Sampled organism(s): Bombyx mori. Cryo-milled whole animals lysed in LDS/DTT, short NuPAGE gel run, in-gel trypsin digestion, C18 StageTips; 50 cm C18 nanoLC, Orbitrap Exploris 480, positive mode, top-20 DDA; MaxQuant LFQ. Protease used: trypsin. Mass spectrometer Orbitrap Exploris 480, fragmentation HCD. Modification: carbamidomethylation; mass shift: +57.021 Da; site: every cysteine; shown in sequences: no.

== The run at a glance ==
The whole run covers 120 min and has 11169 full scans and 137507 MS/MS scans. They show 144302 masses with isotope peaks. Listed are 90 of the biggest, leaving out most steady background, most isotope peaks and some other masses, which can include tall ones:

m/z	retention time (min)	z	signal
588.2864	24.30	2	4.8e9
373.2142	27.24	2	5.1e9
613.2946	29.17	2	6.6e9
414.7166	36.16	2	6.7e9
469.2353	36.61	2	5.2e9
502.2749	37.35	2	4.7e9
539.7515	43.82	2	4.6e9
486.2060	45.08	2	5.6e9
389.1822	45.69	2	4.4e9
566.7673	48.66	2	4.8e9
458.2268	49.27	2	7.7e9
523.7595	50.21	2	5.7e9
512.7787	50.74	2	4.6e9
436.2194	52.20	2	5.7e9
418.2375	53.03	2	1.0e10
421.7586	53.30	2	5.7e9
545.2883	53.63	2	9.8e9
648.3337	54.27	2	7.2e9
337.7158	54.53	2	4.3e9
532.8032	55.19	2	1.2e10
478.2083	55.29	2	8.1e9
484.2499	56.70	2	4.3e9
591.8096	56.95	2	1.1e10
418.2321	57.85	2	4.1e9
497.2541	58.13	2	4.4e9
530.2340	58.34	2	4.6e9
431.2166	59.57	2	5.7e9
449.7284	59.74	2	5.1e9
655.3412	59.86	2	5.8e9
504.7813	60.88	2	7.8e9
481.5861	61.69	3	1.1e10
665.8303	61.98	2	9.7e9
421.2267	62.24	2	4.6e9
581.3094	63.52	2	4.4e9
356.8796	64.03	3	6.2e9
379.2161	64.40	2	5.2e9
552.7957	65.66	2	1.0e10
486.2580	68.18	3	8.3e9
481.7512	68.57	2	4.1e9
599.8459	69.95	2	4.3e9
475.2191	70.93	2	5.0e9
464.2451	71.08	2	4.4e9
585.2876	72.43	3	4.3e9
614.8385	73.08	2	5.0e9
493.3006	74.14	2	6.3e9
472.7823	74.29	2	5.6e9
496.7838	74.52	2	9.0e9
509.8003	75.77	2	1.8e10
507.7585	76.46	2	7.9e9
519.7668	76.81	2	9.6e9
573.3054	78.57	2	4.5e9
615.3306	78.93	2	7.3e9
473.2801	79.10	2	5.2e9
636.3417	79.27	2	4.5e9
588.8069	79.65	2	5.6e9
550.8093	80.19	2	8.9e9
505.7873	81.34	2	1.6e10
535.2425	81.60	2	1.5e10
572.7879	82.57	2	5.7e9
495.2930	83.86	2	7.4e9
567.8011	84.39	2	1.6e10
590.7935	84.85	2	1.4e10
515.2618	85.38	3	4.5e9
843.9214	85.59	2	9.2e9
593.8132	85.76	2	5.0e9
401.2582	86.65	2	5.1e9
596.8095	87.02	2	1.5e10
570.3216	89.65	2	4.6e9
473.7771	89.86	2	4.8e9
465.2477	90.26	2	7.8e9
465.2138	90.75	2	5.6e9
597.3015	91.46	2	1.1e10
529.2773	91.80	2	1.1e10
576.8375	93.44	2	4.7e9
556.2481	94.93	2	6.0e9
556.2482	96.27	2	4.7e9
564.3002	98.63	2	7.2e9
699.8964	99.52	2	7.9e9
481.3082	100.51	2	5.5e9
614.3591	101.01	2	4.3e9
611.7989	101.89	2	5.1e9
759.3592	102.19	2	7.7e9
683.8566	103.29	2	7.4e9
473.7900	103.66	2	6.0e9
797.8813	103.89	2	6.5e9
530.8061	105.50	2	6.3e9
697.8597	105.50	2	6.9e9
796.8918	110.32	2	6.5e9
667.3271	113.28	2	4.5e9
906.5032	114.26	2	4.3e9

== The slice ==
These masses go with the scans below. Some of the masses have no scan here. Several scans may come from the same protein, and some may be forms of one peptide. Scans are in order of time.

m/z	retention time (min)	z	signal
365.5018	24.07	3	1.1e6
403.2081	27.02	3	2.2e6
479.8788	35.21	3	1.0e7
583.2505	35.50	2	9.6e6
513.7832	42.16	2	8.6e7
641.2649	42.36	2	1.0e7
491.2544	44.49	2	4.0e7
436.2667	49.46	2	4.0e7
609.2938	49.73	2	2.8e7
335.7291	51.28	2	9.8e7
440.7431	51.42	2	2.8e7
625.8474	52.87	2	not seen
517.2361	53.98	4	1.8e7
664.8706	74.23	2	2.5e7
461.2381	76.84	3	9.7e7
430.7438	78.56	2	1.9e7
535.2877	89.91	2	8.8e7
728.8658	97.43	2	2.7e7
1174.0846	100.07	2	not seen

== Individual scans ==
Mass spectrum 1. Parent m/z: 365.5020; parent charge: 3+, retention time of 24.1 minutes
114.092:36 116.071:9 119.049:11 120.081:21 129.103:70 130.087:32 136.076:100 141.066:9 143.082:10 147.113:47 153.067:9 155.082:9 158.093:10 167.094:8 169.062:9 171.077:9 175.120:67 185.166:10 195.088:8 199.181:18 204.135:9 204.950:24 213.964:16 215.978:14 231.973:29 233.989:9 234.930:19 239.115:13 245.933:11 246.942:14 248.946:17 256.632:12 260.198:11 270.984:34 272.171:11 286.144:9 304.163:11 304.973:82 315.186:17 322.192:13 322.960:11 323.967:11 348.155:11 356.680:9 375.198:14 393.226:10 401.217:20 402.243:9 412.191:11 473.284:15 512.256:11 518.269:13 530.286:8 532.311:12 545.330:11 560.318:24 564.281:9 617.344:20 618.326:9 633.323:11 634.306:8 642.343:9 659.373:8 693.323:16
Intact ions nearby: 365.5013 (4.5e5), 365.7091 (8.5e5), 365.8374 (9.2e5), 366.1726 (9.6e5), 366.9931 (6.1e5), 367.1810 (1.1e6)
Putative peptide: YTHEYPER (confidence 0.99)
From: beta-glucosidase (A0A8R1WFE2)
Fragment assignments:
114.092 36 none
116.071 9 none
119.049 11 none
120.081 21 none
129.103 70 none
130.087 32 none
136.076 100 immonium Y
141.066 9 none
143.082 10 none
147.113 47 none
153.067 9 none
155.082 9 none
158.093 10 y1-NH3
167.094 8 none
169.062 9 none
171.077 9 none
175.120 67 y1
185.166 10 none
195.088 8 none
199.181 18 none
204.135 9 none
204.950 24 none
213.964 16 none
215.978 14 none
231.973 29 none
233.989 9 none
234.930 19 none
239.115 13 none
245.933 11 none
246.942 14 none
248.946 17 none
256.632 12 none
260.198 11 none
270.984 34 none
272.171 11 none
286.144 9 none
304.163 11 y2
304.973 82 none
315.186 17 none
322.192 13 none
322.960 11 none
323.967 11 none
348.155 11 none
356.680 9 none
375.198 14 none
393.226 10 none
401.217 20 y3
402.243 9 none
412.191 11 none
473.284 15 none
512.256 11 none
518.269 13 none
530.286 8 none
532.311 12 none
545.330 11 none
560.318 24 none
564.281 9 y4
617.344 20 none
618.326 9 none
633.323 11 none
634.306 8 none
642.343 9 none
659.373 8 none
693.323 16 y5

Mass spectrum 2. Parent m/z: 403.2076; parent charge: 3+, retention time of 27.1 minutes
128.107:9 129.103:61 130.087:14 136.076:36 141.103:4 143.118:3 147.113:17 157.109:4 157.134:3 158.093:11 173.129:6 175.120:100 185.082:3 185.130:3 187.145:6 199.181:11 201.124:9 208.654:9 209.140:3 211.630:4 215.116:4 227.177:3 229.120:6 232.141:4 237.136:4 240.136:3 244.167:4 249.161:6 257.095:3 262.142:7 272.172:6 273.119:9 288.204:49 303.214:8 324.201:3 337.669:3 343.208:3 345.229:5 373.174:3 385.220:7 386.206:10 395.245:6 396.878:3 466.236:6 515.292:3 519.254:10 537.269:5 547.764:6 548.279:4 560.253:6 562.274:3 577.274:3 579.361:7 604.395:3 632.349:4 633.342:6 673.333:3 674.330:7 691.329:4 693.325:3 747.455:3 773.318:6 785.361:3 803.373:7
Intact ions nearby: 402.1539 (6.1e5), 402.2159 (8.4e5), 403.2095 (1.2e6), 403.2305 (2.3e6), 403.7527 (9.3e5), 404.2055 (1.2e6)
Putative peptide: LYKEHFQDK (confidence 0.98)
From: beta-glucosidase (A0A8R1WFE2)
Fragment assignments:
128.107 9 none
129.103 61 y1-H2O
130.087 14 y1-NH3
136.076 36 immonium Y
141.103 4 none
143.118 3 none
147.113 17 y1
157.109 4 none
157.134 3 none
158.093 11 none
173.129 6 none
175.120 100 none
185.082 3 none
185.130 3 none
187.145 6 none
199.181 11 none
201.124 9 none
208.654 9 none
209.140 3 none
211.630 4 none
215.116 4 none
227.177 3 none
229.120 6 none
232.141 4 none
237.136 4 none
240.136 3 none
244.167 4 none
249.161 6 a2
257.095 3 none
262.142 7 y2
272.172 6 none
273.119 9 none
288.204 49 none
303.214 8 none
324.201 3 none
337.669 3 y5++
343.208 3 none
345.229 5 none
373.174 3 y3-NH3
385.220 7 none
386.206 10 none
395.245 6 none
396.878 3 none
466.236 6 y7++
515.292 3 none
519.254 10 y4-H2O
537.269 5 y4
547.764 6 y8++
548.279 4 none
560.253 6 none
562.274 3 none
577.274 3 none
579.361 7 none
604.395 3 none
632.349 4 none
633.342 6 none
673.333 3 none
674.330 7 y5
691.329 4 none
693.325 3 none
747.455 3 none
773.318 6 none
785.361 3 y6-H2O
803.373 7 y6

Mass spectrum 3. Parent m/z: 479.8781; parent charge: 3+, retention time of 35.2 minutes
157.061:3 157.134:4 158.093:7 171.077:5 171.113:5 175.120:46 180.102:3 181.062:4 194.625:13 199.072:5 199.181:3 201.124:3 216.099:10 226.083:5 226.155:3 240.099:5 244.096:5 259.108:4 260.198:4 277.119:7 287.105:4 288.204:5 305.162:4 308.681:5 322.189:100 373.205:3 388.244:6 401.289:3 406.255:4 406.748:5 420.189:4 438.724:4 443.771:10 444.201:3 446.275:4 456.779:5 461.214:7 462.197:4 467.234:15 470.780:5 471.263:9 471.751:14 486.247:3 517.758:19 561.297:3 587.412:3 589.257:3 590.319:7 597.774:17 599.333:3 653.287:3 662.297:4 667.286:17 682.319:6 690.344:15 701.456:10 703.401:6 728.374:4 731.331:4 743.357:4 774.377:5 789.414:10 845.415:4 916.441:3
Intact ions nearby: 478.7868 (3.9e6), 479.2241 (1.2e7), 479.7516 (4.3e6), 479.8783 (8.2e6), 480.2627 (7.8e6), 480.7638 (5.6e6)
Putative peptide: NECTGMEIDGRR (confidence 0.99)
From: RRM domain-containing protein (100146101, A0A8R2GCJ4)
Fragment assignments:
157.061 3 none
157.134 4 none
158.093 7 y1-NH3
171.077 5 none
171.113 5 none
175.120 46 y1
180.102 3 none
181.062 4 none
194.625 13 y3++
199.072 5 none
199.181 3 none
201.124 3 none
216.099 10 a2
226.083 5 b2-H2O
226.155 3 none
240.099 5 none
244.096 5 b2
259.108 4 none
260.198 4 none
277.119 7 none
287.105 4 none
288.204 5 none
305.162 4 none
308.681 5 y5++
322.189 100 none
373.205 3 y6++
388.244 6 y3
401.289 3 none
406.255 4 none
406.748 5 none
420.189 4 none
438.724 4 y7++
443.771 10 none
444.201 3 none
446.275 4 none
456.779 5 none
461.214 7 none
462.197 4 none
467.234 15 y8++
470.780 5 none
471.263 9 none
471.751 14 none
486.247 3 y4-NH3
517.758 19 y9++
561.297 3 none
587.412 3 none
589.257 3 y10-NH3++
590.319 7 none
597.774 17 y10++
599.333 3 y5-NH3
653.287 3 y11-H2O++
662.297 4 y11++
667.286 17 none
682.319 6 none
690.344 15 none
701.456 10 none
703.401 6 none
728.374 4 y6-NH3
731.331 4 none
743.357 4 none
774.377 5 none
789.414 10 none
845.415 4 none
916.441 3 y8-NH3

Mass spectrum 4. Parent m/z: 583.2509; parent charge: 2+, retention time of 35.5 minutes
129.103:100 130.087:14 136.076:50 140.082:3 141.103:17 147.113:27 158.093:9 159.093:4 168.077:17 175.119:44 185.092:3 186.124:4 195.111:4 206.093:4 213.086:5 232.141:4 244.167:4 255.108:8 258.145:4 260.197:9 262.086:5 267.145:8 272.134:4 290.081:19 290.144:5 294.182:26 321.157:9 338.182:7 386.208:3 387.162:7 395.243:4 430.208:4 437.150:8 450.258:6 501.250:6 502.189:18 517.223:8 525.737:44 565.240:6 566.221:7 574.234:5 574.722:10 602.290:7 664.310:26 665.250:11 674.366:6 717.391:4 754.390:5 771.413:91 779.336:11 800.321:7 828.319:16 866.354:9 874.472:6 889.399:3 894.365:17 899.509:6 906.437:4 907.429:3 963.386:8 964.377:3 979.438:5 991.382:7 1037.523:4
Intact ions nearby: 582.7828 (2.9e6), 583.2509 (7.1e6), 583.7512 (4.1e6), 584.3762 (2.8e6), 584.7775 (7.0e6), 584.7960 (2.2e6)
Putative peptide: DRDDYYYR (confidence 0.99)
From: RRM domain-containing protein (100146101, A0A8R2GCJ4)
Fragment assignments:
129.103 100 none
130.087 14 none
136.076 50 immonium Y
140.082 3 none
141.103 17 none
147.113 27 none
158.093 9 y1-NH3
159.093 4 none
168.077 17 none
175.119 44 y1
185.092 3 none
186.124 4 none
195.111 4 none
206.093 4 none
213.086 5 none
232.141 4 none
244.167 4 none
255.108 8 b2-NH3
258.145 4 none
260.197 9 none
262.086 5 none
267.145 8 none
272.134 4 b2
290.081 19 none
290.144 5 none
294.182 26 none
321.157 9 y2-NH3
338.182 7 y2
386.208 3 none
387.162 7 b3
395.243 4 none
430.208 4 none
437.150 8 none
450.258 6 none
501.250 6 y3
502.189 18 b4
517.223 8 y7-NH3++
525.737 44 y7++
565.240 6 none
566.221 7 none
574.234 5 none
574.722 10 none
602.290 7 none
664.310 26 y4
665.250 11 b5
674.366 6 none
717.391 4 none
754.390 5 none
771.413 91 none
779.336 11 y5
800.321 7 a6
828.319 16 b6
866.354 9 none
874.472 6 none
889.399 3 none
894.365 17 y6
899.509 6 none
906.437 4 none
907.429 3 none
963.386 8 a7
964.377 3 none
979.438 5 none
991.382 7 b7
1037.523 4 none

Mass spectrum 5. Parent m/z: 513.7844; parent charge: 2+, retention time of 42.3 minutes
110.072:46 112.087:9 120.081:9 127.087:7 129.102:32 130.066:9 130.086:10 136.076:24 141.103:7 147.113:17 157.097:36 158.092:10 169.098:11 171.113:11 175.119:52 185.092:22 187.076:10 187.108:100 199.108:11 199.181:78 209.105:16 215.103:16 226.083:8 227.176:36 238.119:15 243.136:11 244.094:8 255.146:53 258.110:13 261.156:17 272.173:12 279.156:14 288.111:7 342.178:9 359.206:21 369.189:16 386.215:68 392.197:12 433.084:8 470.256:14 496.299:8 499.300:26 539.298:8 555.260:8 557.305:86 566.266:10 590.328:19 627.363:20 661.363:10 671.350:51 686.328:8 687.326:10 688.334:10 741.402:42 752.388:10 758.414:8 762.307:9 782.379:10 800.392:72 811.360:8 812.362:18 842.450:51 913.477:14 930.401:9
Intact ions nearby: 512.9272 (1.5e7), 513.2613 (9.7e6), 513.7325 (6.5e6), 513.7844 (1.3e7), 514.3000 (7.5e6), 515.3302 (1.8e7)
Putative peptide: LLENPTPSR (confidence 0.99)
From: RRM domain-containing protein (100146101, A0A8R2GCJ4)
Fragment assignments:
110.072 46 none
112.087 9 immonium R-NH3
120.081 9 none
127.087 7 none
129.102 32 none
130.066 9 none
130.086 10 none
136.076 24 none
141.103 7 none
147.113 17 none
157.097 36 none
158.092 10 y1-NH3
169.098 11 none
171.113 11 none
175.119 52 y1
185.092 22 none
187.076 10 none
187.108 100 none
199.108 11 none
199.181 78 a2
209.105 16 none
215.103 16 none
226.083 8 none
227.176 36 b2
238.119 15 none
243.136 11 none
244.094 8 none
255.146 53 none
258.110 13 none
261.156 17 none
272.173 12 none
279.156 14 y5++
288.111 7 none
342.178 9 y3-NH3
359.206 21 y3
369.189 16 none
386.215 68 none
392.197 12 none
433.084 8 none
470.256 14 none
496.299 8 none
499.300 26 none
539.298 8 y5-H2O
555.260 8 none
557.305 86 y5
566.266 10 none
590.328 19 none
627.363 20 none
661.363 10 none
671.350 51 y6
686.328 8 none
687.326 10 none
688.334 10 none
741.402 42 none
752.388 10 none
758.414 8 none
762.307 9 none
782.379 10 y7-H2O
800.392 72 y7
811.360 8 none
812.362 18 none
842.450 51 none
913.477 14 y8
930.401 9 none

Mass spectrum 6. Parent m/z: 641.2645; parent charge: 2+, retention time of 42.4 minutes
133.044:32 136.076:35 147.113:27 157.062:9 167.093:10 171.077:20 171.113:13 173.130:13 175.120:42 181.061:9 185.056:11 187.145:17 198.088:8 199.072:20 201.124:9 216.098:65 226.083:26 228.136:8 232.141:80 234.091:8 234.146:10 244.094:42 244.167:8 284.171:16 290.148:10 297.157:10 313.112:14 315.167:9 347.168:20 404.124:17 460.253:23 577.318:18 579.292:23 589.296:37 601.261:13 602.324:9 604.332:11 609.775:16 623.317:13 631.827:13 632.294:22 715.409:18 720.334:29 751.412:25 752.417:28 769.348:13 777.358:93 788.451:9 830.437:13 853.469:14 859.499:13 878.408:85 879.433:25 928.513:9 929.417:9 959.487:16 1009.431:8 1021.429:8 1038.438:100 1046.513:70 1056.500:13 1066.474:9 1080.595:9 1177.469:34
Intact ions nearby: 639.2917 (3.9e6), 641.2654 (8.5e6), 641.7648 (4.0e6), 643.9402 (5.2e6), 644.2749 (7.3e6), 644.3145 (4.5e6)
Relative to scan 3, the neutral mass is about 156.10 Da lighter. Recurring here: that scan's b2 and y1. Shifted by that mass: that scan's y3 to 232.14 (y2 here).
Putative peptide: NECTGMEIDGR (confidence 0.99)
From: RRM domain-containing protein (100146101, A0A8R2GCJ4)
Fragment assignments:
133.044 32 immonium C(cam)
136.076 35 none
147.113 27 none
157.062 9 none
167.093 10 none
171.077 20 none
171.113 13 none
173.130 13 none
175.120 42 y1
181.061 9 none
185.056 11 none
187.145 17 none
198.088 8 none
199.072 20 none
201.124 9 none
216.098 65 a2
226.083 26 b2-H2O
228.136 8 none
232.141 80 y2
234.091 8 none
234.146 10 none
244.094 42 b2
244.167 8 none
284.171 16 none
290.148 10 none
297.157 10 none
313.112 14 none
315.167 9 none
347.168 20 y3
404.124 17 b3
460.253 23 y4
577.318 18 none
579.292 23 none
589.296 37 y5
601.261 13 none
602.324 9 none
604.332 11 none
609.775 16 none
623.317 13 none
631.827 13 none
632.294 22 none
715.409 18 none
720.334 29 y6
751.412 25 none
752.417 28 none
769.348 13 none
777.358 93 y7
788.451 9 none
830.437 13 none
853.469 14 none
859.499 13 none
878.408 85 y8
879.433 25 none
928.513 9 none
929.417 9 none
959.487 16 none
1009.431 8 none
1021.429 8 none
1038.438 100 y9
1046.513 70 none
1056.500 13 none
1066.474 9 none
1080.595 9 none
1177.469 34 none

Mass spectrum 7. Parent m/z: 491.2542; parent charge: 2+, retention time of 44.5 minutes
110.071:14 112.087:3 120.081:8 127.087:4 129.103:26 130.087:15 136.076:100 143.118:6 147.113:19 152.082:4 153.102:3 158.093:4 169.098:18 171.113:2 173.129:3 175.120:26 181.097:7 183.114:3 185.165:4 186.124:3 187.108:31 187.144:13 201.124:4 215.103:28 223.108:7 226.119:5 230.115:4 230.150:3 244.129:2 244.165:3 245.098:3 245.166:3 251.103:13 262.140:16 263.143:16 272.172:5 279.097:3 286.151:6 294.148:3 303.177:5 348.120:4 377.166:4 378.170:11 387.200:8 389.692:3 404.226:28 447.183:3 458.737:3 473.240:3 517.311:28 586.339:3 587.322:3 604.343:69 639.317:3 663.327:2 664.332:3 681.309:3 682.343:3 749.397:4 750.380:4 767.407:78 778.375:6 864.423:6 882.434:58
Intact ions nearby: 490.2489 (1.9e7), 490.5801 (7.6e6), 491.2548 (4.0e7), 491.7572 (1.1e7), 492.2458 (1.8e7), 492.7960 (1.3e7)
Putative peptide: VDYSITQR (confidence 0.99)
From: RRM domain-containing protein (100146101, A0A8R2GCJ4)
Fragment assignments:
110.071 14 none
112.087 3 immonium R-NH3
120.081 8 none
127.087 4 none
129.103 26 none
130.087 15 none
136.076 100 immonium Y
143.118 6 none
147.113 19 none
152.082 4 none
153.102 3 none
158.093 4 y1-NH3
169.098 18 none
171.113 2 none
173.129 3 int(SI-CO)
175.120 26 y1
181.097 7 none
183.114 3 int(SI-H2O)
185.165 4 none
186.124 3 none
187.108 31 a2
187.144 13 none
201.124 4 int(SI)
215.103 28 b2
223.108 7 int(YS-CO)
226.119 5 none
230.115 4 int(TQ)
230.150 3 none
244.129 2 none
244.165 3 none
245.098 3 none
245.166 3 none
251.103 13 int(YS)
262.140 16 none
263.143 16 none
272.172 5 none
279.097 3 int(DY)
286.151 6 y2-NH3
294.148 3 none
303.177 5 y2
348.120 4 none
377.166 4 none
378.170 11 b3
387.200 8 y3-NH3
389.692 3 none
404.226 28 y3
447.183 3 none
458.737 3 none
473.240 3 none
517.311 28 y4
586.339 3 none
587.322 3 y5-NH3
604.343 69 y5
639.317 3 none
663.327 2 none
664.332 3 none
681.309 3 none
682.343 3 none
749.397 4 y6-H2O
750.380 4 y6-NH3
767.407 78 y6
778.375 6 none
864.423 6 y7-H2O
882.434 58 y7

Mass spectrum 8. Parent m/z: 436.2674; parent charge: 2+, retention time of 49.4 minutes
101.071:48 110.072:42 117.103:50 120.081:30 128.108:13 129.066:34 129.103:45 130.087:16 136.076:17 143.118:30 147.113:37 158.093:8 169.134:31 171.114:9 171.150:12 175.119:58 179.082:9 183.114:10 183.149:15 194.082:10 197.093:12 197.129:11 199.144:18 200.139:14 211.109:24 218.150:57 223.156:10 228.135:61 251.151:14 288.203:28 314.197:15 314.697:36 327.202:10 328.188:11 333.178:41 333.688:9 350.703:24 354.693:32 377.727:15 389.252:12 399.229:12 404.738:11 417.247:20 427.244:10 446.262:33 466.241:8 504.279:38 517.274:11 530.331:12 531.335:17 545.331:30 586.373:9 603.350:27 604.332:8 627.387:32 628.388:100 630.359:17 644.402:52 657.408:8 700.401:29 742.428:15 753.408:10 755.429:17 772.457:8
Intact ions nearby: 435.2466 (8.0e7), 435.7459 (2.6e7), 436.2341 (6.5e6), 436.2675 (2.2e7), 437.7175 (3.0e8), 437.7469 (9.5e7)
Putative peptide: VQVVIDAK (confidence 0.99)
From: RRM domain-containing protein (100146101, A0A8R2GCJ4)
Fragment assignments:
101.071 48 immonium Q
110.072 42 none
117.103 50 none
120.081 30 none
128.108 13 none
129.066 34 none
129.103 45 y1-H2O
130.087 16 y1-NH3
136.076 17 none
143.118 30 none
147.113 37 y1
158.093 8 none
169.134 31 none
171.114 9 none
171.150 12 none
175.119 58 none
179.082 9 none
183.114 10 none
183.149 15 none
194.082 10 none
197.093 12 none
197.129 11 none
199.144 18 none
200.139 14 a2
211.109 24 b2-NH3
218.150 57 y2
223.156 10 none
228.135 61 b2
251.151 14 none
288.203 28 none
314.197 15 none
314.697 36 none
327.202 10 b3
328.188 11 int(VID)
333.178 41 y3
333.688 9 none
350.703 24 none
354.693 32 none
377.727 15 y7-H2O++
389.252 12 none
399.229 12 none
404.738 11 none
417.247 20 none
427.244 10 none
446.262 33 y4
466.241 8 none
504.279 38 none
517.274 11 none
530.331 12 none
531.335 17 none
545.331 30 y5
586.373 9 none
603.350 27 none
604.332 8 none
627.387 32 none
628.388 100 none
630.359 17 none
644.402 52 y6
657.408 8 none
700.401 29 none
742.428 15 none
753.408 10 none
755.429 17 y7-NH3
772.457 8 y7

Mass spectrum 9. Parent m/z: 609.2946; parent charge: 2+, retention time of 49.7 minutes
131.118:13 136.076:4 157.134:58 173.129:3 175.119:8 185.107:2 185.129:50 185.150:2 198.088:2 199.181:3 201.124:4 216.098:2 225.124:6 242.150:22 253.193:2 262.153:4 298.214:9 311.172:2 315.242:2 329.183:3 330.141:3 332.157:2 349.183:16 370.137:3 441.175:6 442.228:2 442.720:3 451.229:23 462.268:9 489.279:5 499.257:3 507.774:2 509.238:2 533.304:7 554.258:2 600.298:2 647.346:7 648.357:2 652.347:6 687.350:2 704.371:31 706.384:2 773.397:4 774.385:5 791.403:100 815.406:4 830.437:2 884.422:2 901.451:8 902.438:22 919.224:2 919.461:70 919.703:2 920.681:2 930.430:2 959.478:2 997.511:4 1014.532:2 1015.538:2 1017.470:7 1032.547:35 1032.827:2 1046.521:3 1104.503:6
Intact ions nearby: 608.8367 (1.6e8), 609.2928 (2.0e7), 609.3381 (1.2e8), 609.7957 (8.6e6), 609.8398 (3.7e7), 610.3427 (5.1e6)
Putative peptide: LSSDYYGSVAR (confidence 0.90)
From: beta-glucosidase (A0A8R1WFE2)
Fragment assignments:
131.118 13 none
136.076 4 immonium Y
157.134 58 none
173.129 3 a2
175.119 8 y1
185.107 2 none
185.129 50 none
185.150 2 none
198.088 2 none
199.181 3 none
201.124 4 b2
216.098 2 none
225.124 6 none
242.150 22 none
253.193 2 none
262.153 4 none
298.214 9 none
311.172 2 none
315.242 2 none
329.183 3 none
330.141 3 none
332.157 2 none
349.183 16 none
370.137 3 none
441.175 6 none
442.228 2 none
442.720 3 none
451.229 23 none
462.268 9 none
489.279 5 y5
499.257 3 none
507.774 2 none
509.238 2 y9++
533.304 7 none
554.258 2 none
600.298 2 prec-H2O++
647.346 7 none
648.357 2 none
652.347 6 y6
687.350 2 none
704.371 31 none
706.384 2 none
773.397 4 none
774.385 5 none
791.403 100 none
815.406 4 y7
830.437 2 none
884.422 2 none
901.451 8 none
902.438 22 none
919.224 2 none
919.461 70 none
919.703 2 none
920.681 2 none
930.430 2 y8
959.478 2 none
997.511 4 none
1014.532 2 none
1015.538 2 none
1017.470 7 y9
1032.547 35 none
1032.827 2 none
1046.521 3 none
1104.503 6 y10
Probably co-isolated: AIIQSGNALSSR (2+, m/z 608.84): 185.13 (b2) | 262.15 (y2) | 298.21 (b3) | 349.18 (y3) | 462.27 (y4) | 533.30 (y5) | 647.35 (y6) | 704.37 (y7) | 791.40 (y8) | 919.46 (y9) | 1032.55 (y10)

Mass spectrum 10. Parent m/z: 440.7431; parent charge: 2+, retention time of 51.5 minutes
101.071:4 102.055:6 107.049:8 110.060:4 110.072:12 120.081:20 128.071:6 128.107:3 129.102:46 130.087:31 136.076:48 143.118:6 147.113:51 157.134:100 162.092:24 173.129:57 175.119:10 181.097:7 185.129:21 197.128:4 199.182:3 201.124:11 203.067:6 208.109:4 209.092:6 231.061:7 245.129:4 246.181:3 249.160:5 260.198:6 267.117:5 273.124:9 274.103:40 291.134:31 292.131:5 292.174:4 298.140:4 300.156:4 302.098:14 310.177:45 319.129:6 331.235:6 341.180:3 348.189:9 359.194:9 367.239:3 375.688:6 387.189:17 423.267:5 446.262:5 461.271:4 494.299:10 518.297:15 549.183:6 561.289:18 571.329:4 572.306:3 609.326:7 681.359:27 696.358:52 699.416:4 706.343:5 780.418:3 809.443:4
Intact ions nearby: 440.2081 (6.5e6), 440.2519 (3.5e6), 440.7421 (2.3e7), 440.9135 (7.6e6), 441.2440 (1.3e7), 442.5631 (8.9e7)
Putative peptide: ALSDAIYK (confidence 0.99)
From: beta-glucosidase (A0A8R1WFE2)
Fragment assignments:
101.071 4 none
102.055 6 none
107.049 8 none
110.060 4 none
110.072 12 none
120.081 20 none
128.071 6 none
128.107 3 none
129.102 46 y1-H2O
130.087 31 y1-NH3
136.076 48 immonium Y
143.118 6 none
147.113 51 y1
157.134 100 a2
162.092 24 none
173.129 57 int(LS-CO)
175.119 10 none
181.097 7 none
185.129 21 b2
197.128 4 none
199.182 3 none
201.124 11 int(LS)
203.067 6 int(SD)
208.109 4 none
209.092 6 none
231.061 7 none
245.129 4 none
246.181 3 none
249.160 5 none
260.198 6 none
267.117 5 none
273.124 9 none
274.103 40 int(SDA)
291.134 31 none
292.131 5 none
292.174 4 none
298.140 4 none
300.156 4 int(DAI)
302.098 14 none
310.177 45 y2
319.129 6 none
331.235 6 none
341.180 3 none
348.189 9 none
359.194 9 a4
367.239 3 none
375.688 6 none
387.189 17 b4
423.267 5 none
446.262 5 none
461.271 4 none
494.299 10 y4
518.297 15 none
549.183 6 none
561.289 18 none
571.329 4 none
572.306 3 none
609.326 7 y5
681.359 27 none
696.358 52 y6
699.416 4 none
706.343 5 none
780.418 3 none
809.443 4 y7

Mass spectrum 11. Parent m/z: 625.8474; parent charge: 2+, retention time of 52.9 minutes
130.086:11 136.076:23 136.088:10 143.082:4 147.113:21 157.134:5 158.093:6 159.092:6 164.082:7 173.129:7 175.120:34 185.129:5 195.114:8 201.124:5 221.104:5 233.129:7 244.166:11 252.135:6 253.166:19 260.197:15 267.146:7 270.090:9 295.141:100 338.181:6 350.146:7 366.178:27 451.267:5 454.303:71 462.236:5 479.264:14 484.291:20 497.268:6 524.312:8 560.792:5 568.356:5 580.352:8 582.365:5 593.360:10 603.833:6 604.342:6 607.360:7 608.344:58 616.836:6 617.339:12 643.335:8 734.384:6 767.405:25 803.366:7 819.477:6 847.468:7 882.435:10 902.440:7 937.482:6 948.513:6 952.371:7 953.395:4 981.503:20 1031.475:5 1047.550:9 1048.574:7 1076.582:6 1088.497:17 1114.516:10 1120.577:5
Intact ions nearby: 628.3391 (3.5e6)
Compared with scan 7, the neutral mass is about 269.19 Da heavier. Recurring here: that scan's y1, y5, y6 and y7. Moved by the same mass: scan 7's b2 to 484.29 (b4 here).
Putative peptide: IRVDYSITQR (confidence 0.99)
From: RRM domain-containing protein (100146101, A0A8R2GCJ4)
Fragment assignments:
130.086 11 none
136.076 23 immonium Y
136.088 10 none
143.082 4 none
147.113 21 none
157.134 5 none
158.093 6 y1-NH3
159.092 6 none
164.082 7 none
173.129 7 none
175.120 34 y1
185.129 5 none
195.114 8 none
201.124 5 none
221.104 5 none
233.129 7 none
244.166 11 none
252.135 6 none
253.166 19 b2-NH3
260.197 15 none
267.146 7 none
270.090 9 none
295.141 100 none
338.181 6 none
350.146 7 none
366.178 27 none
451.267 5 none
454.303 71 none
462.236 5 none
479.264 14 none
484.291 20 b4
497.268 6 none
524.312 8 none
560.792 5 y9-NH3++
568.356 5 none
580.352 8 none
582.365 5 none
593.360 10 none
603.833 6 none
604.342 6 y5
607.360 7 none
608.344 58 none
616.836 6 prec-H2O++
617.339 12 prec-NH3++
643.335 8 none
734.384 6 b6
767.405 25 y6
803.366 7 none
819.477 6 a7
847.468 7 b7
882.435 10 y7
902.440 7 none
937.482 6 none
948.513 6 b8
952.371 7 none
953.395 4 none
981.503 20 y8
1031.475 5 none
1047.550 9 none
1048.574 7 a9
1076.582 6 b9
1088.497 17 none
1114.516 10 none
1120.577 5 y9-NH3

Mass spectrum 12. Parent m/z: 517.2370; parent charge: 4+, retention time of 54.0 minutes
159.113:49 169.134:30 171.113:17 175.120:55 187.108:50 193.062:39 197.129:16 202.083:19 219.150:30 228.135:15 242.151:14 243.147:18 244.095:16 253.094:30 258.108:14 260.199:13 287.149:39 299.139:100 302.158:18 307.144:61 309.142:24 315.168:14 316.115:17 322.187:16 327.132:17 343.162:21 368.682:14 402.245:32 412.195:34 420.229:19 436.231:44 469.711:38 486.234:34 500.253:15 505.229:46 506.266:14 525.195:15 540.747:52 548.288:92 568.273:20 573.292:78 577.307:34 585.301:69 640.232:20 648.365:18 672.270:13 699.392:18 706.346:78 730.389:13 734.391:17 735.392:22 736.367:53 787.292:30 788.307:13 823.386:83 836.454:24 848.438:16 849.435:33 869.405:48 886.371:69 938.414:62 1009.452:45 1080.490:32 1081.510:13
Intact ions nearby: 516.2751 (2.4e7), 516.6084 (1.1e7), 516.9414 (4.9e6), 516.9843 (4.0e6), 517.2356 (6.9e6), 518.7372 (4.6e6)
Putative peptide: VFDHSNADVAADSYHNFR isolated at M+1 (confidence 0.99)
From: beta-glucosidase (A0A8R1WFE2)
Fragment assignments:
159.113 49 none
169.134 30 none
171.113 17 none
175.120 55 y1
187.108 50 none
193.062 39 none
197.129 16 none
202.083 19 none
219.150 30 a2
228.135 15 none
242.151 14 int(VAA)
243.147 18 none
244.095 16 none
253.094 30 none
258.108 14 int(AAD)
260.199 13 none
287.149 39 y4++
299.139 100 none
302.158 18 none
307.144 61 none
309.142 24 none
315.168 14 none
316.115 17 none
322.187 16 y2
327.132 17 none
343.162 21 none
368.682 14 y5++
402.245 32 none
412.195 34 y6++
420.229 19 none
436.231 44 y3
469.711 38 y7++
486.234 34 none
500.253 15 none
505.229 46 y8++
506.266 14 none
525.195 15 none
540.747 52 y9++
548.288 92 none
568.273 20 none
573.292 78 y4
577.307 34 none
585.301 69 none
640.232 20 none
648.365 18 none
672.270 13 none
699.392 18 none
706.346 78 none
730.389 13 none
734.391 17 none
735.392 22 none
736.367 53 none
787.292 30 none
788.307 13 none
823.386 83 y6
836.454 24 none
848.438 16 none
849.435 33 none
869.405 48 none
886.371 69 b8
938.414 62 y7
1009.452 45 y8
1080.490 32 y9
1081.510 13 none

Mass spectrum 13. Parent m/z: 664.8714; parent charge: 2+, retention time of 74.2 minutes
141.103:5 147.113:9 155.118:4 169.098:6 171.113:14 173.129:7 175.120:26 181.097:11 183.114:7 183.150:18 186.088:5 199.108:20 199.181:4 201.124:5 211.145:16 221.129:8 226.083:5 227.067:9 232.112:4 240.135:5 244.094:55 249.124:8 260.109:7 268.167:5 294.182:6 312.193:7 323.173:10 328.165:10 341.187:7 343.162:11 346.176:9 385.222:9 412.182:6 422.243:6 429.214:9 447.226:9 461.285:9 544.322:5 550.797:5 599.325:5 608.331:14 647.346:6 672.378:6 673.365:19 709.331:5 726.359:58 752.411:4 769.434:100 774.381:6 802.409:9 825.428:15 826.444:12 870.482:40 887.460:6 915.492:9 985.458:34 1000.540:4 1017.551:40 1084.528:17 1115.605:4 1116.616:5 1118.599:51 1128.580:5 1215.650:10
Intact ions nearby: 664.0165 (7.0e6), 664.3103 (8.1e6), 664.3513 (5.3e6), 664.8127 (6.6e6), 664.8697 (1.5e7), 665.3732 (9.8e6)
Putative peptide: LPTFTPQQIQR (confidence 0.99)
From: beta-glucosidase (A0A8R1WFE2)
Fragment assignments:
141.103 5 none
147.113 9 none
155.118 4 none
169.098 6 none
171.113 14 int(PT-CO)
173.129 7 none
175.120 26 y1
181.097 11 int(PT-H2O)
183.114 7 none
183.150 18 a2
186.088 5 none
199.108 20 int(PT)
199.181 4 none
201.124 5 none
211.145 16 b2
221.129 8 int(TF-CO)
226.083 5 none
227.067 9 none
232.112 4 none
240.135 5 none
244.094 55 none
249.124 8 int(TF)
260.109 7 none
268.167 5 none
294.182 6 b3-H2O
312.193 7 b3
323.173 10 none
328.165 10 int(PTF-H2O)
341.187 7 none
343.162 11 none
346.176 9 int(PTF)
385.222 9 y6++
412.182 6 none
422.243 6 none
429.214 9 none
447.226 9 int(PTFT)
461.285 9 none
544.322 5 y4
550.797 5 y9-H2O++
599.325 5 y10-H2O++
608.331 14 y10++
647.346 6 none
672.378 6 y5
673.365 19 none
709.331 5 none
726.359 58 none
752.411 4 y6-NH3
769.434 100 y6
774.381 6 none
802.409 9 none
825.428 15 none
826.444 12 none
870.482 40 y7
887.460 6 none
915.492 9 none
985.458 34 none
1000.540 4 none
1017.551 40 y8
1084.528 17 none
1115.605 4 none
1116.616 5 none
1118.599 51 y9
1128.580 5 none
1215.650 10 y10
Probably co-isolated: DQVCVPSYGFR (2+, m/z 664.31): 244.09 (b2) | 343.16 (b3) | 726.36 (y6) | 825.43 (y7) | 985.46 (y8) | 1084.53 (y9)

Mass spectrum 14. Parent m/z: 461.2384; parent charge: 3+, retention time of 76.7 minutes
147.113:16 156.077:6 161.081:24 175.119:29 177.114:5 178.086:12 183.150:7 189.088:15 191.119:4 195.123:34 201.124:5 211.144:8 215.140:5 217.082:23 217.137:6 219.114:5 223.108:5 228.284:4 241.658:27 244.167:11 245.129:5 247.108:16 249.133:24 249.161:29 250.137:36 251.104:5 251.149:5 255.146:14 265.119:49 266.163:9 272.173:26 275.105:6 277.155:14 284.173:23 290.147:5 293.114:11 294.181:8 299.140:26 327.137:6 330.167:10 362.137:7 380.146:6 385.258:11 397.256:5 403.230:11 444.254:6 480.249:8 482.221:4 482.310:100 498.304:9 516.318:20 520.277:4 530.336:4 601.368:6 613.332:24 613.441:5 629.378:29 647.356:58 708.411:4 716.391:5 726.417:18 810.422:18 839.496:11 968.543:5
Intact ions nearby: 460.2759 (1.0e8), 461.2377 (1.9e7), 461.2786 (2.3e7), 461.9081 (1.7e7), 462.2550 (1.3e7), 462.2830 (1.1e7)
Putative peptide: YYSELIDTLHK (confidence 0.99)
From: beta-glucosidase (A0A8R1WFE2)
Fragment assignments:
147.113 16 y1
156.077 6 none
161.081 24 none
175.119 29 none
177.114 5 none
178.086 12 none
183.150 7 none
189.088 15 none
191.119 4 none
195.123 34 none
201.124 5 none
211.144 8 none
215.140 5 none
217.082 23 none
217.137 6 none
219.114 5 none
223.108 5 none
228.284 4 none
241.658 27 none
244.167 11 none
245.129 5 none
247.108 16 none
249.133 24 none
249.161 29 none
250.137 36 none
251.104 5 none
251.149 5 none
255.146 14 none
265.119 49 none
266.163 9 y2-H2O
272.173 26 none
275.105 6 none
277.155 14 none
284.173 23 y2
290.147 5 none
293.114 11 none
294.181 8 none
299.140 26 a2
327.137 6 b2
330.167 10 none
362.137 7 none
380.146 6 none
385.258 11 none
397.256 5 y3
403.230 11 none
444.254 6 none
480.249 8 none
482.221 4 none
482.310 100 none
498.304 9 y4
516.318 20 none
520.277 4 none
530.336 4 none
601.368 6 none
613.332 24 y5
613.441 5 none
629.378 29 none
647.356 58 none
708.411 4 y6-H2O
716.391 5 none
726.417 18 y6
810.422 18 none
839.496 11 y7
968.543 5 y8

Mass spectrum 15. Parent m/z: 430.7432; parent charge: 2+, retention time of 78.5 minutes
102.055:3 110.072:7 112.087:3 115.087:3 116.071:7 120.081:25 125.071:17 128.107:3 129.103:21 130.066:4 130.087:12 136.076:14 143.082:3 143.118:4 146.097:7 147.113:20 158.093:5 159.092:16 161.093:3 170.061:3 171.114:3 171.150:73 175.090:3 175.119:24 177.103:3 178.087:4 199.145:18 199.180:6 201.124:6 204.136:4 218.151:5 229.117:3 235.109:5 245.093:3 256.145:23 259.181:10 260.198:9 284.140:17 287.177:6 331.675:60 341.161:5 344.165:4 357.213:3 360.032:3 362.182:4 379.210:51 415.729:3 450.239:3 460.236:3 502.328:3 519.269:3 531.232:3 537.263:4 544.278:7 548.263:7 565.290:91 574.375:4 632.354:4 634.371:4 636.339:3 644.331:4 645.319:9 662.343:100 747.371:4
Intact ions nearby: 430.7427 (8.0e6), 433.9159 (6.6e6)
Putative peptide: VVPWGFR (confidence 0.85)
From: beta-glucosidase (A0A8R1WFE2)
Fragment assignments:
102.055 3 none
110.072 7 none
112.087 3 immonium R-NH3
115.087 3 none
116.071 7 none
120.081 25 immonium F
125.071 17 none
128.107 3 none
129.103 21 none
130.066 4 none
130.087 12 none
136.076 14 none
143.082 3 none
143.118 4 none
146.097 7 none
147.113 20 none
158.093 5 y1-NH3
159.092 16 immonium W
161.093 3 none
170.061 3 none
171.114 3 none
171.150 73 a2
175.090 3 none
175.119 24 y1
177.103 3 none
178.087 4 none
199.145 18 b2
199.180 6 none
201.124 6 none
204.136 4 none
218.151 5 none
229.117 3 none
235.109 5 none
245.093 3 none
256.145 23 int(PW-CO)
259.181 10 none
260.198 9 none
284.140 17 int(PW)
287.177 6 none
331.675 60 y5++
341.161 5 int(PWG)
344.165 4 none
357.213 3 none
360.032 3 none
362.182 4 y3-NH3
379.210 51 y3
415.729 3 none
450.239 3 none
460.236 3 none
502.328 3 none
519.269 3 none
531.232 3 none
537.263 4 none
544.278 7 none
548.263 7 y4-NH3
565.290 91 y4
574.375 4 none
632.354 4 none
634.371 4 none
636.339 3 none
644.331 4 none
645.319 9 y5-NH3
662.343 100 y5
747.371 4 none

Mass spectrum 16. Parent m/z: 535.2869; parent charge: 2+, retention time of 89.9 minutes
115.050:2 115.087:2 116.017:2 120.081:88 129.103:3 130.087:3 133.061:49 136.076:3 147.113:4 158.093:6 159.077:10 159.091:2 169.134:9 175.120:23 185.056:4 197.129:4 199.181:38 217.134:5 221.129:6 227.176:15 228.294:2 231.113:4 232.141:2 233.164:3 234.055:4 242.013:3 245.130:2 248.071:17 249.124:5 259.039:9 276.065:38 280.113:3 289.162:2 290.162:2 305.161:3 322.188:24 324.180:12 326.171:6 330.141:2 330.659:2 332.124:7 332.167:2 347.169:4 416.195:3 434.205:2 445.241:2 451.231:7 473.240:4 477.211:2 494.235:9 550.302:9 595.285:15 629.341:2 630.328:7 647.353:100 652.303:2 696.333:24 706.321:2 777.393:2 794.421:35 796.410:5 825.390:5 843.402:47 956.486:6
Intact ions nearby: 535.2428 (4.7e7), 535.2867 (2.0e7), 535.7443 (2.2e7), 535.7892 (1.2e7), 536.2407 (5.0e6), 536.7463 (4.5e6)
Putative peptide: LLFTTFGDR (confidence 0.99)
From: beta-glucosidase (A0A8R1WFE2)
Fragment assignments:
115.050 2 none
115.087 2 none
116.017 2 none
120.081 88 immonium F
129.103 3 none
130.087 3 none
133.061 49 none
136.076 3 none
147.113 4 none
158.093 6 y1-NH3
159.077 10 none
159.091 2 none
169.134 9 none
175.120 23 y1
185.056 4 none
197.129 4 none
199.181 38 a2
217.134 5 none
221.129 6 none
227.176 15 b2
228.294 2 none
231.113 4 none
232.141 2 none
233.164 3 none
234.055 4 none
242.013 3 none
245.130 2 none
248.071 17 none
249.124 5 none
259.039 9 none
276.065 38 none
280.113 3 none
289.162 2 none
290.162 2 none
305.161 3 none
322.188 24 none
324.180 12 none
326.171 6 none
330.141 2 y3-NH3
330.659 2 none
332.124 7 none
332.167 2 none
347.169 4 y3
416.195 3 none
434.205 2 none
445.241 2 none
451.231 7 none
473.240 4 none
477.211 2 y4-NH3
494.235 9 y4
550.302 9 none
595.285 15 y5
629.341 2 none
630.328 7 none
647.353 100 none
652.303 2 none
696.333 24 y6
706.321 2 none
777.393 2 none
794.421 35 none
796.410 5 none
825.390 5 y7-H2O
843.402 47 y7
956.486 6 y8
Probably co-isolated: DCFPVEFR (2+, m/z 535.24): 276.07 (b2) | 322.19 (y2) | 451.23 (y3) | 550.30 (y4) | 647.35 (y5) | 794.42 (y6)

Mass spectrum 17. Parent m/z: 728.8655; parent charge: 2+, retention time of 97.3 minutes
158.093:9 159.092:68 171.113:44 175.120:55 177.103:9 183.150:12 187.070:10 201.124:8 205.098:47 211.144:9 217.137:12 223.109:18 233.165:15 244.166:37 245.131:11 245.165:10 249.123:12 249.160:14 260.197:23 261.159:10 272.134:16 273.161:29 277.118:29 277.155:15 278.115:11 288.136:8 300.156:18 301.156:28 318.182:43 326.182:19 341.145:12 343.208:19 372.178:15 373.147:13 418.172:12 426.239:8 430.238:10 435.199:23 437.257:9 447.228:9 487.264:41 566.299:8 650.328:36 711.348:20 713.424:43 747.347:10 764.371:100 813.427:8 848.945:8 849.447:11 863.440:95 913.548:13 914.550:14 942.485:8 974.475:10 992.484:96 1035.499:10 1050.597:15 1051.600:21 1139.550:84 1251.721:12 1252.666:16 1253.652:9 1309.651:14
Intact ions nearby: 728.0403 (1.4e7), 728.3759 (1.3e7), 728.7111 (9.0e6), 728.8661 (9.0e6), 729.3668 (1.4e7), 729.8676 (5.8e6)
Putative peptide: FGLFEVNYGSPAR (confidence 0.99)
From: beta-glucosidase (A0A8R1WFE2)
Fragment assignments:
158.093 9 y1-NH3
159.092 68 none
171.113 44 int(GL)
175.120 55 y1
177.103 9 a2
183.150 12 none
187.070 10 none
201.124 8 none
205.098 47 b2
211.144 9 none
217.137 12 none
223.109 18 none
233.165 15 int(LF-CO)
244.166 37 none
245.131 11 none
245.165 10 none
249.123 12 int(FE-CO)
249.160 14 none
260.197 23 none
261.159 10 int(LF)
272.134 16 none
273.161 29 none
277.118 29 int(FE)
277.155 15 none
278.115 11 int(NY)
288.136 8 none
300.156 18 none
301.156 28 none
318.182 43 b3
326.182 19 y3-NH3
341.145 12 none
343.208 19 y3
372.178 15 none
373.147 13 none
418.172 12 none
426.239 8 none
430.238 10 y4
435.199 23 none
437.257 9 none
447.228 9 int(GLFE)
487.264 41 y5
566.299 8 none
650.328 36 y6
711.348 20 none
713.424 43 none
747.347 10 y7-NH3
764.371 100 y7
813.427 8 none
848.945 8 none
849.447 11 none
863.440 95 y8
913.548 13 none
914.550 14 none
942.485 8 none
974.475 10 y9-H2O
992.484 96 y9
1035.499 10 none
1050.597 15 none
1051.600 21 none
1139.550 84 y10
1251.721 12 none
1252.666 16 none
1253.652 9 none
1309.651 14 y12

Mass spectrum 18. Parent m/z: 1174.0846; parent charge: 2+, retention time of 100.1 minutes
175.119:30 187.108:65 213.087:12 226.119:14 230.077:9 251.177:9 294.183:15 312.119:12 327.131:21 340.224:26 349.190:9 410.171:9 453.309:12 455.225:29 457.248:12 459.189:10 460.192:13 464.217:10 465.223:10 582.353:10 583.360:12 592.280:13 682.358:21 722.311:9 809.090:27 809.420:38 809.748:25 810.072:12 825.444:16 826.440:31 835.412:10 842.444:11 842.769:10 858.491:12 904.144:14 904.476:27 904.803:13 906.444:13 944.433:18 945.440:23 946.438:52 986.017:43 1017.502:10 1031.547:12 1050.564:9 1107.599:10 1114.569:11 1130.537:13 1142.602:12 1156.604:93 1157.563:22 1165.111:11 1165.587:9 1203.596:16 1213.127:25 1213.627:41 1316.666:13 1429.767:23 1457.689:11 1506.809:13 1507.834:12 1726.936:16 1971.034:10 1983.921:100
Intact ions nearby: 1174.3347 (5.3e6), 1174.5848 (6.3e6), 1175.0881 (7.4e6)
Putative peptide: DNYNNPTVLITEN[+0.9840]GVSQAAGLR (confidence 0.70)
From: beta-glucosidase (A0A8R1WFE2), if the peptide is right
Fragment assignments:
175.119 30 y1
187.108 65 none
213.087 12 none
226.119 14 none
230.077 9 b2
251.177 9 none
294.183 15 none
312.119 12 none
327.131 21 none
340.224 26 none
349.190 9 none
410.171 9 none
453.309 12 none
455.225 29 none
457.248 12 none
459.189 10 none
460.192 13 none
464.217 10 none
465.223 10 none
582.353 10 none
583.360 12 none
592.280 13 none
682.358 21 none
722.311 9 none
809.090 27 none
809.420 38 none
809.748 25 none
810.072 12 none
825.444 16 none
826.440 31 none
835.412 10 none
842.444 11 none
842.769 10 none
858.491 12 none
904.144 14 none
904.476 27 none
904.803 13 none
906.444 13 none
944.433 18 none
945.440 23 none
946.438 52 none
986.017 43 none
1017.502 10 none
1031.547 12 none
1050.564 9 none
1107.599 10 none
1114.569 11 none
1130.537 13 none
1142.602 12 none
1156.604 93 none
1157.563 22 none
1165.111 11 none
1165.587 9 none
1203.596 16 y12
1213.127 25 none
1213.627 41 none
1316.666 13 none
1429.767 23 y14
1457.689 11 none
1506.809 13 none
1507.834 12 none
1726.936 16 y17
1971.034 10 none
1983.921 100 none

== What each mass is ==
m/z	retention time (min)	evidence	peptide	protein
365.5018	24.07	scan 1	YTHEYPER	beta-glucosidase (A0A8R1WFE2)
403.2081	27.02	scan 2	LYKEHFQDK	beta-glucosidase (A0A8R1WFE2)
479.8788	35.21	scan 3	NECTGMEIDGRR	RRM domain-containing protein (A0A8R2GCJ4)
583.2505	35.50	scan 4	DRDDYYYR	RRM domain-containing protein (A0A8R2GCJ4)
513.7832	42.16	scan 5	LLENPTPSR	RRM domain-containing protein (A0A8R2GCJ4)
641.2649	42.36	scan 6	NECTGMEIDGR	RRM domain-containing protein (A0A8R2GCJ4)
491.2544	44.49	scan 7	VDYSITQR	RRM domain-containing protein (A0A8R2GCJ4)
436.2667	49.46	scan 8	VQVVIDAK	RRM domain-containing protein (A0A8R2GCJ4)
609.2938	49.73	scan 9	LSSDYYGSVAR	beta-glucosidase (A0A8R1WFE2)
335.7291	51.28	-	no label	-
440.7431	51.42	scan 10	ALSDAIYK	beta-glucosidase (A0A8R1WFE2)
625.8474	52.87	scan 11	IRVDYSITQR	RRM domain-containing protein (A0A8R2GCJ4)
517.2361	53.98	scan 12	VFDHSNADVAADSYHNFR isolated at M+1	beta-glucosidase (A0A8R1WFE2)
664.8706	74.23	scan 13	LPTFTPQQIQR	beta-glucosidase (A0A8R1WFE2)
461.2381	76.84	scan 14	YYSELIDTLHK	beta-glucosidase (A0A8R1WFE2)
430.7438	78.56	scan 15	VVPWGFR	beta-glucosidase (A0A8R1WFE2)
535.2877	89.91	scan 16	LLFTTFGDR	beta-glucosidase (A0A8R1WFE2)
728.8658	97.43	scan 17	FGLFEVNYGSPAR	beta-glucosidase (A0A8R1WFE2)
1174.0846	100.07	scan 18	DNYNNPTVLITEN[+0.9840]GVSQAAGLR (uncertain)	beta-glucosidase (A0A8R1WFE2), if the peptide is right

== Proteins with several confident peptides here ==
- Scans 1, 2, 9, 10, 12, 13, 14, 15, 16 and 17: 10 peptides of beta-glucosidase (A0A8R1WFE2). These scans cover residues 59-84, 123-133, 172-180, 232-240, 311-321, 376-382, 425-432, 459-471 and 477-487 of its 500 residues. Scan 18 may belong here too.
- Scans 3, 4, 5, 6, 7, 8 and 11: 7 peptides of RRM domain-containing protein (100146101, A0A8R2GCJ4). These scans cover residues 117-125, 154-161, 184-205 and 234-241 of its 290 residues.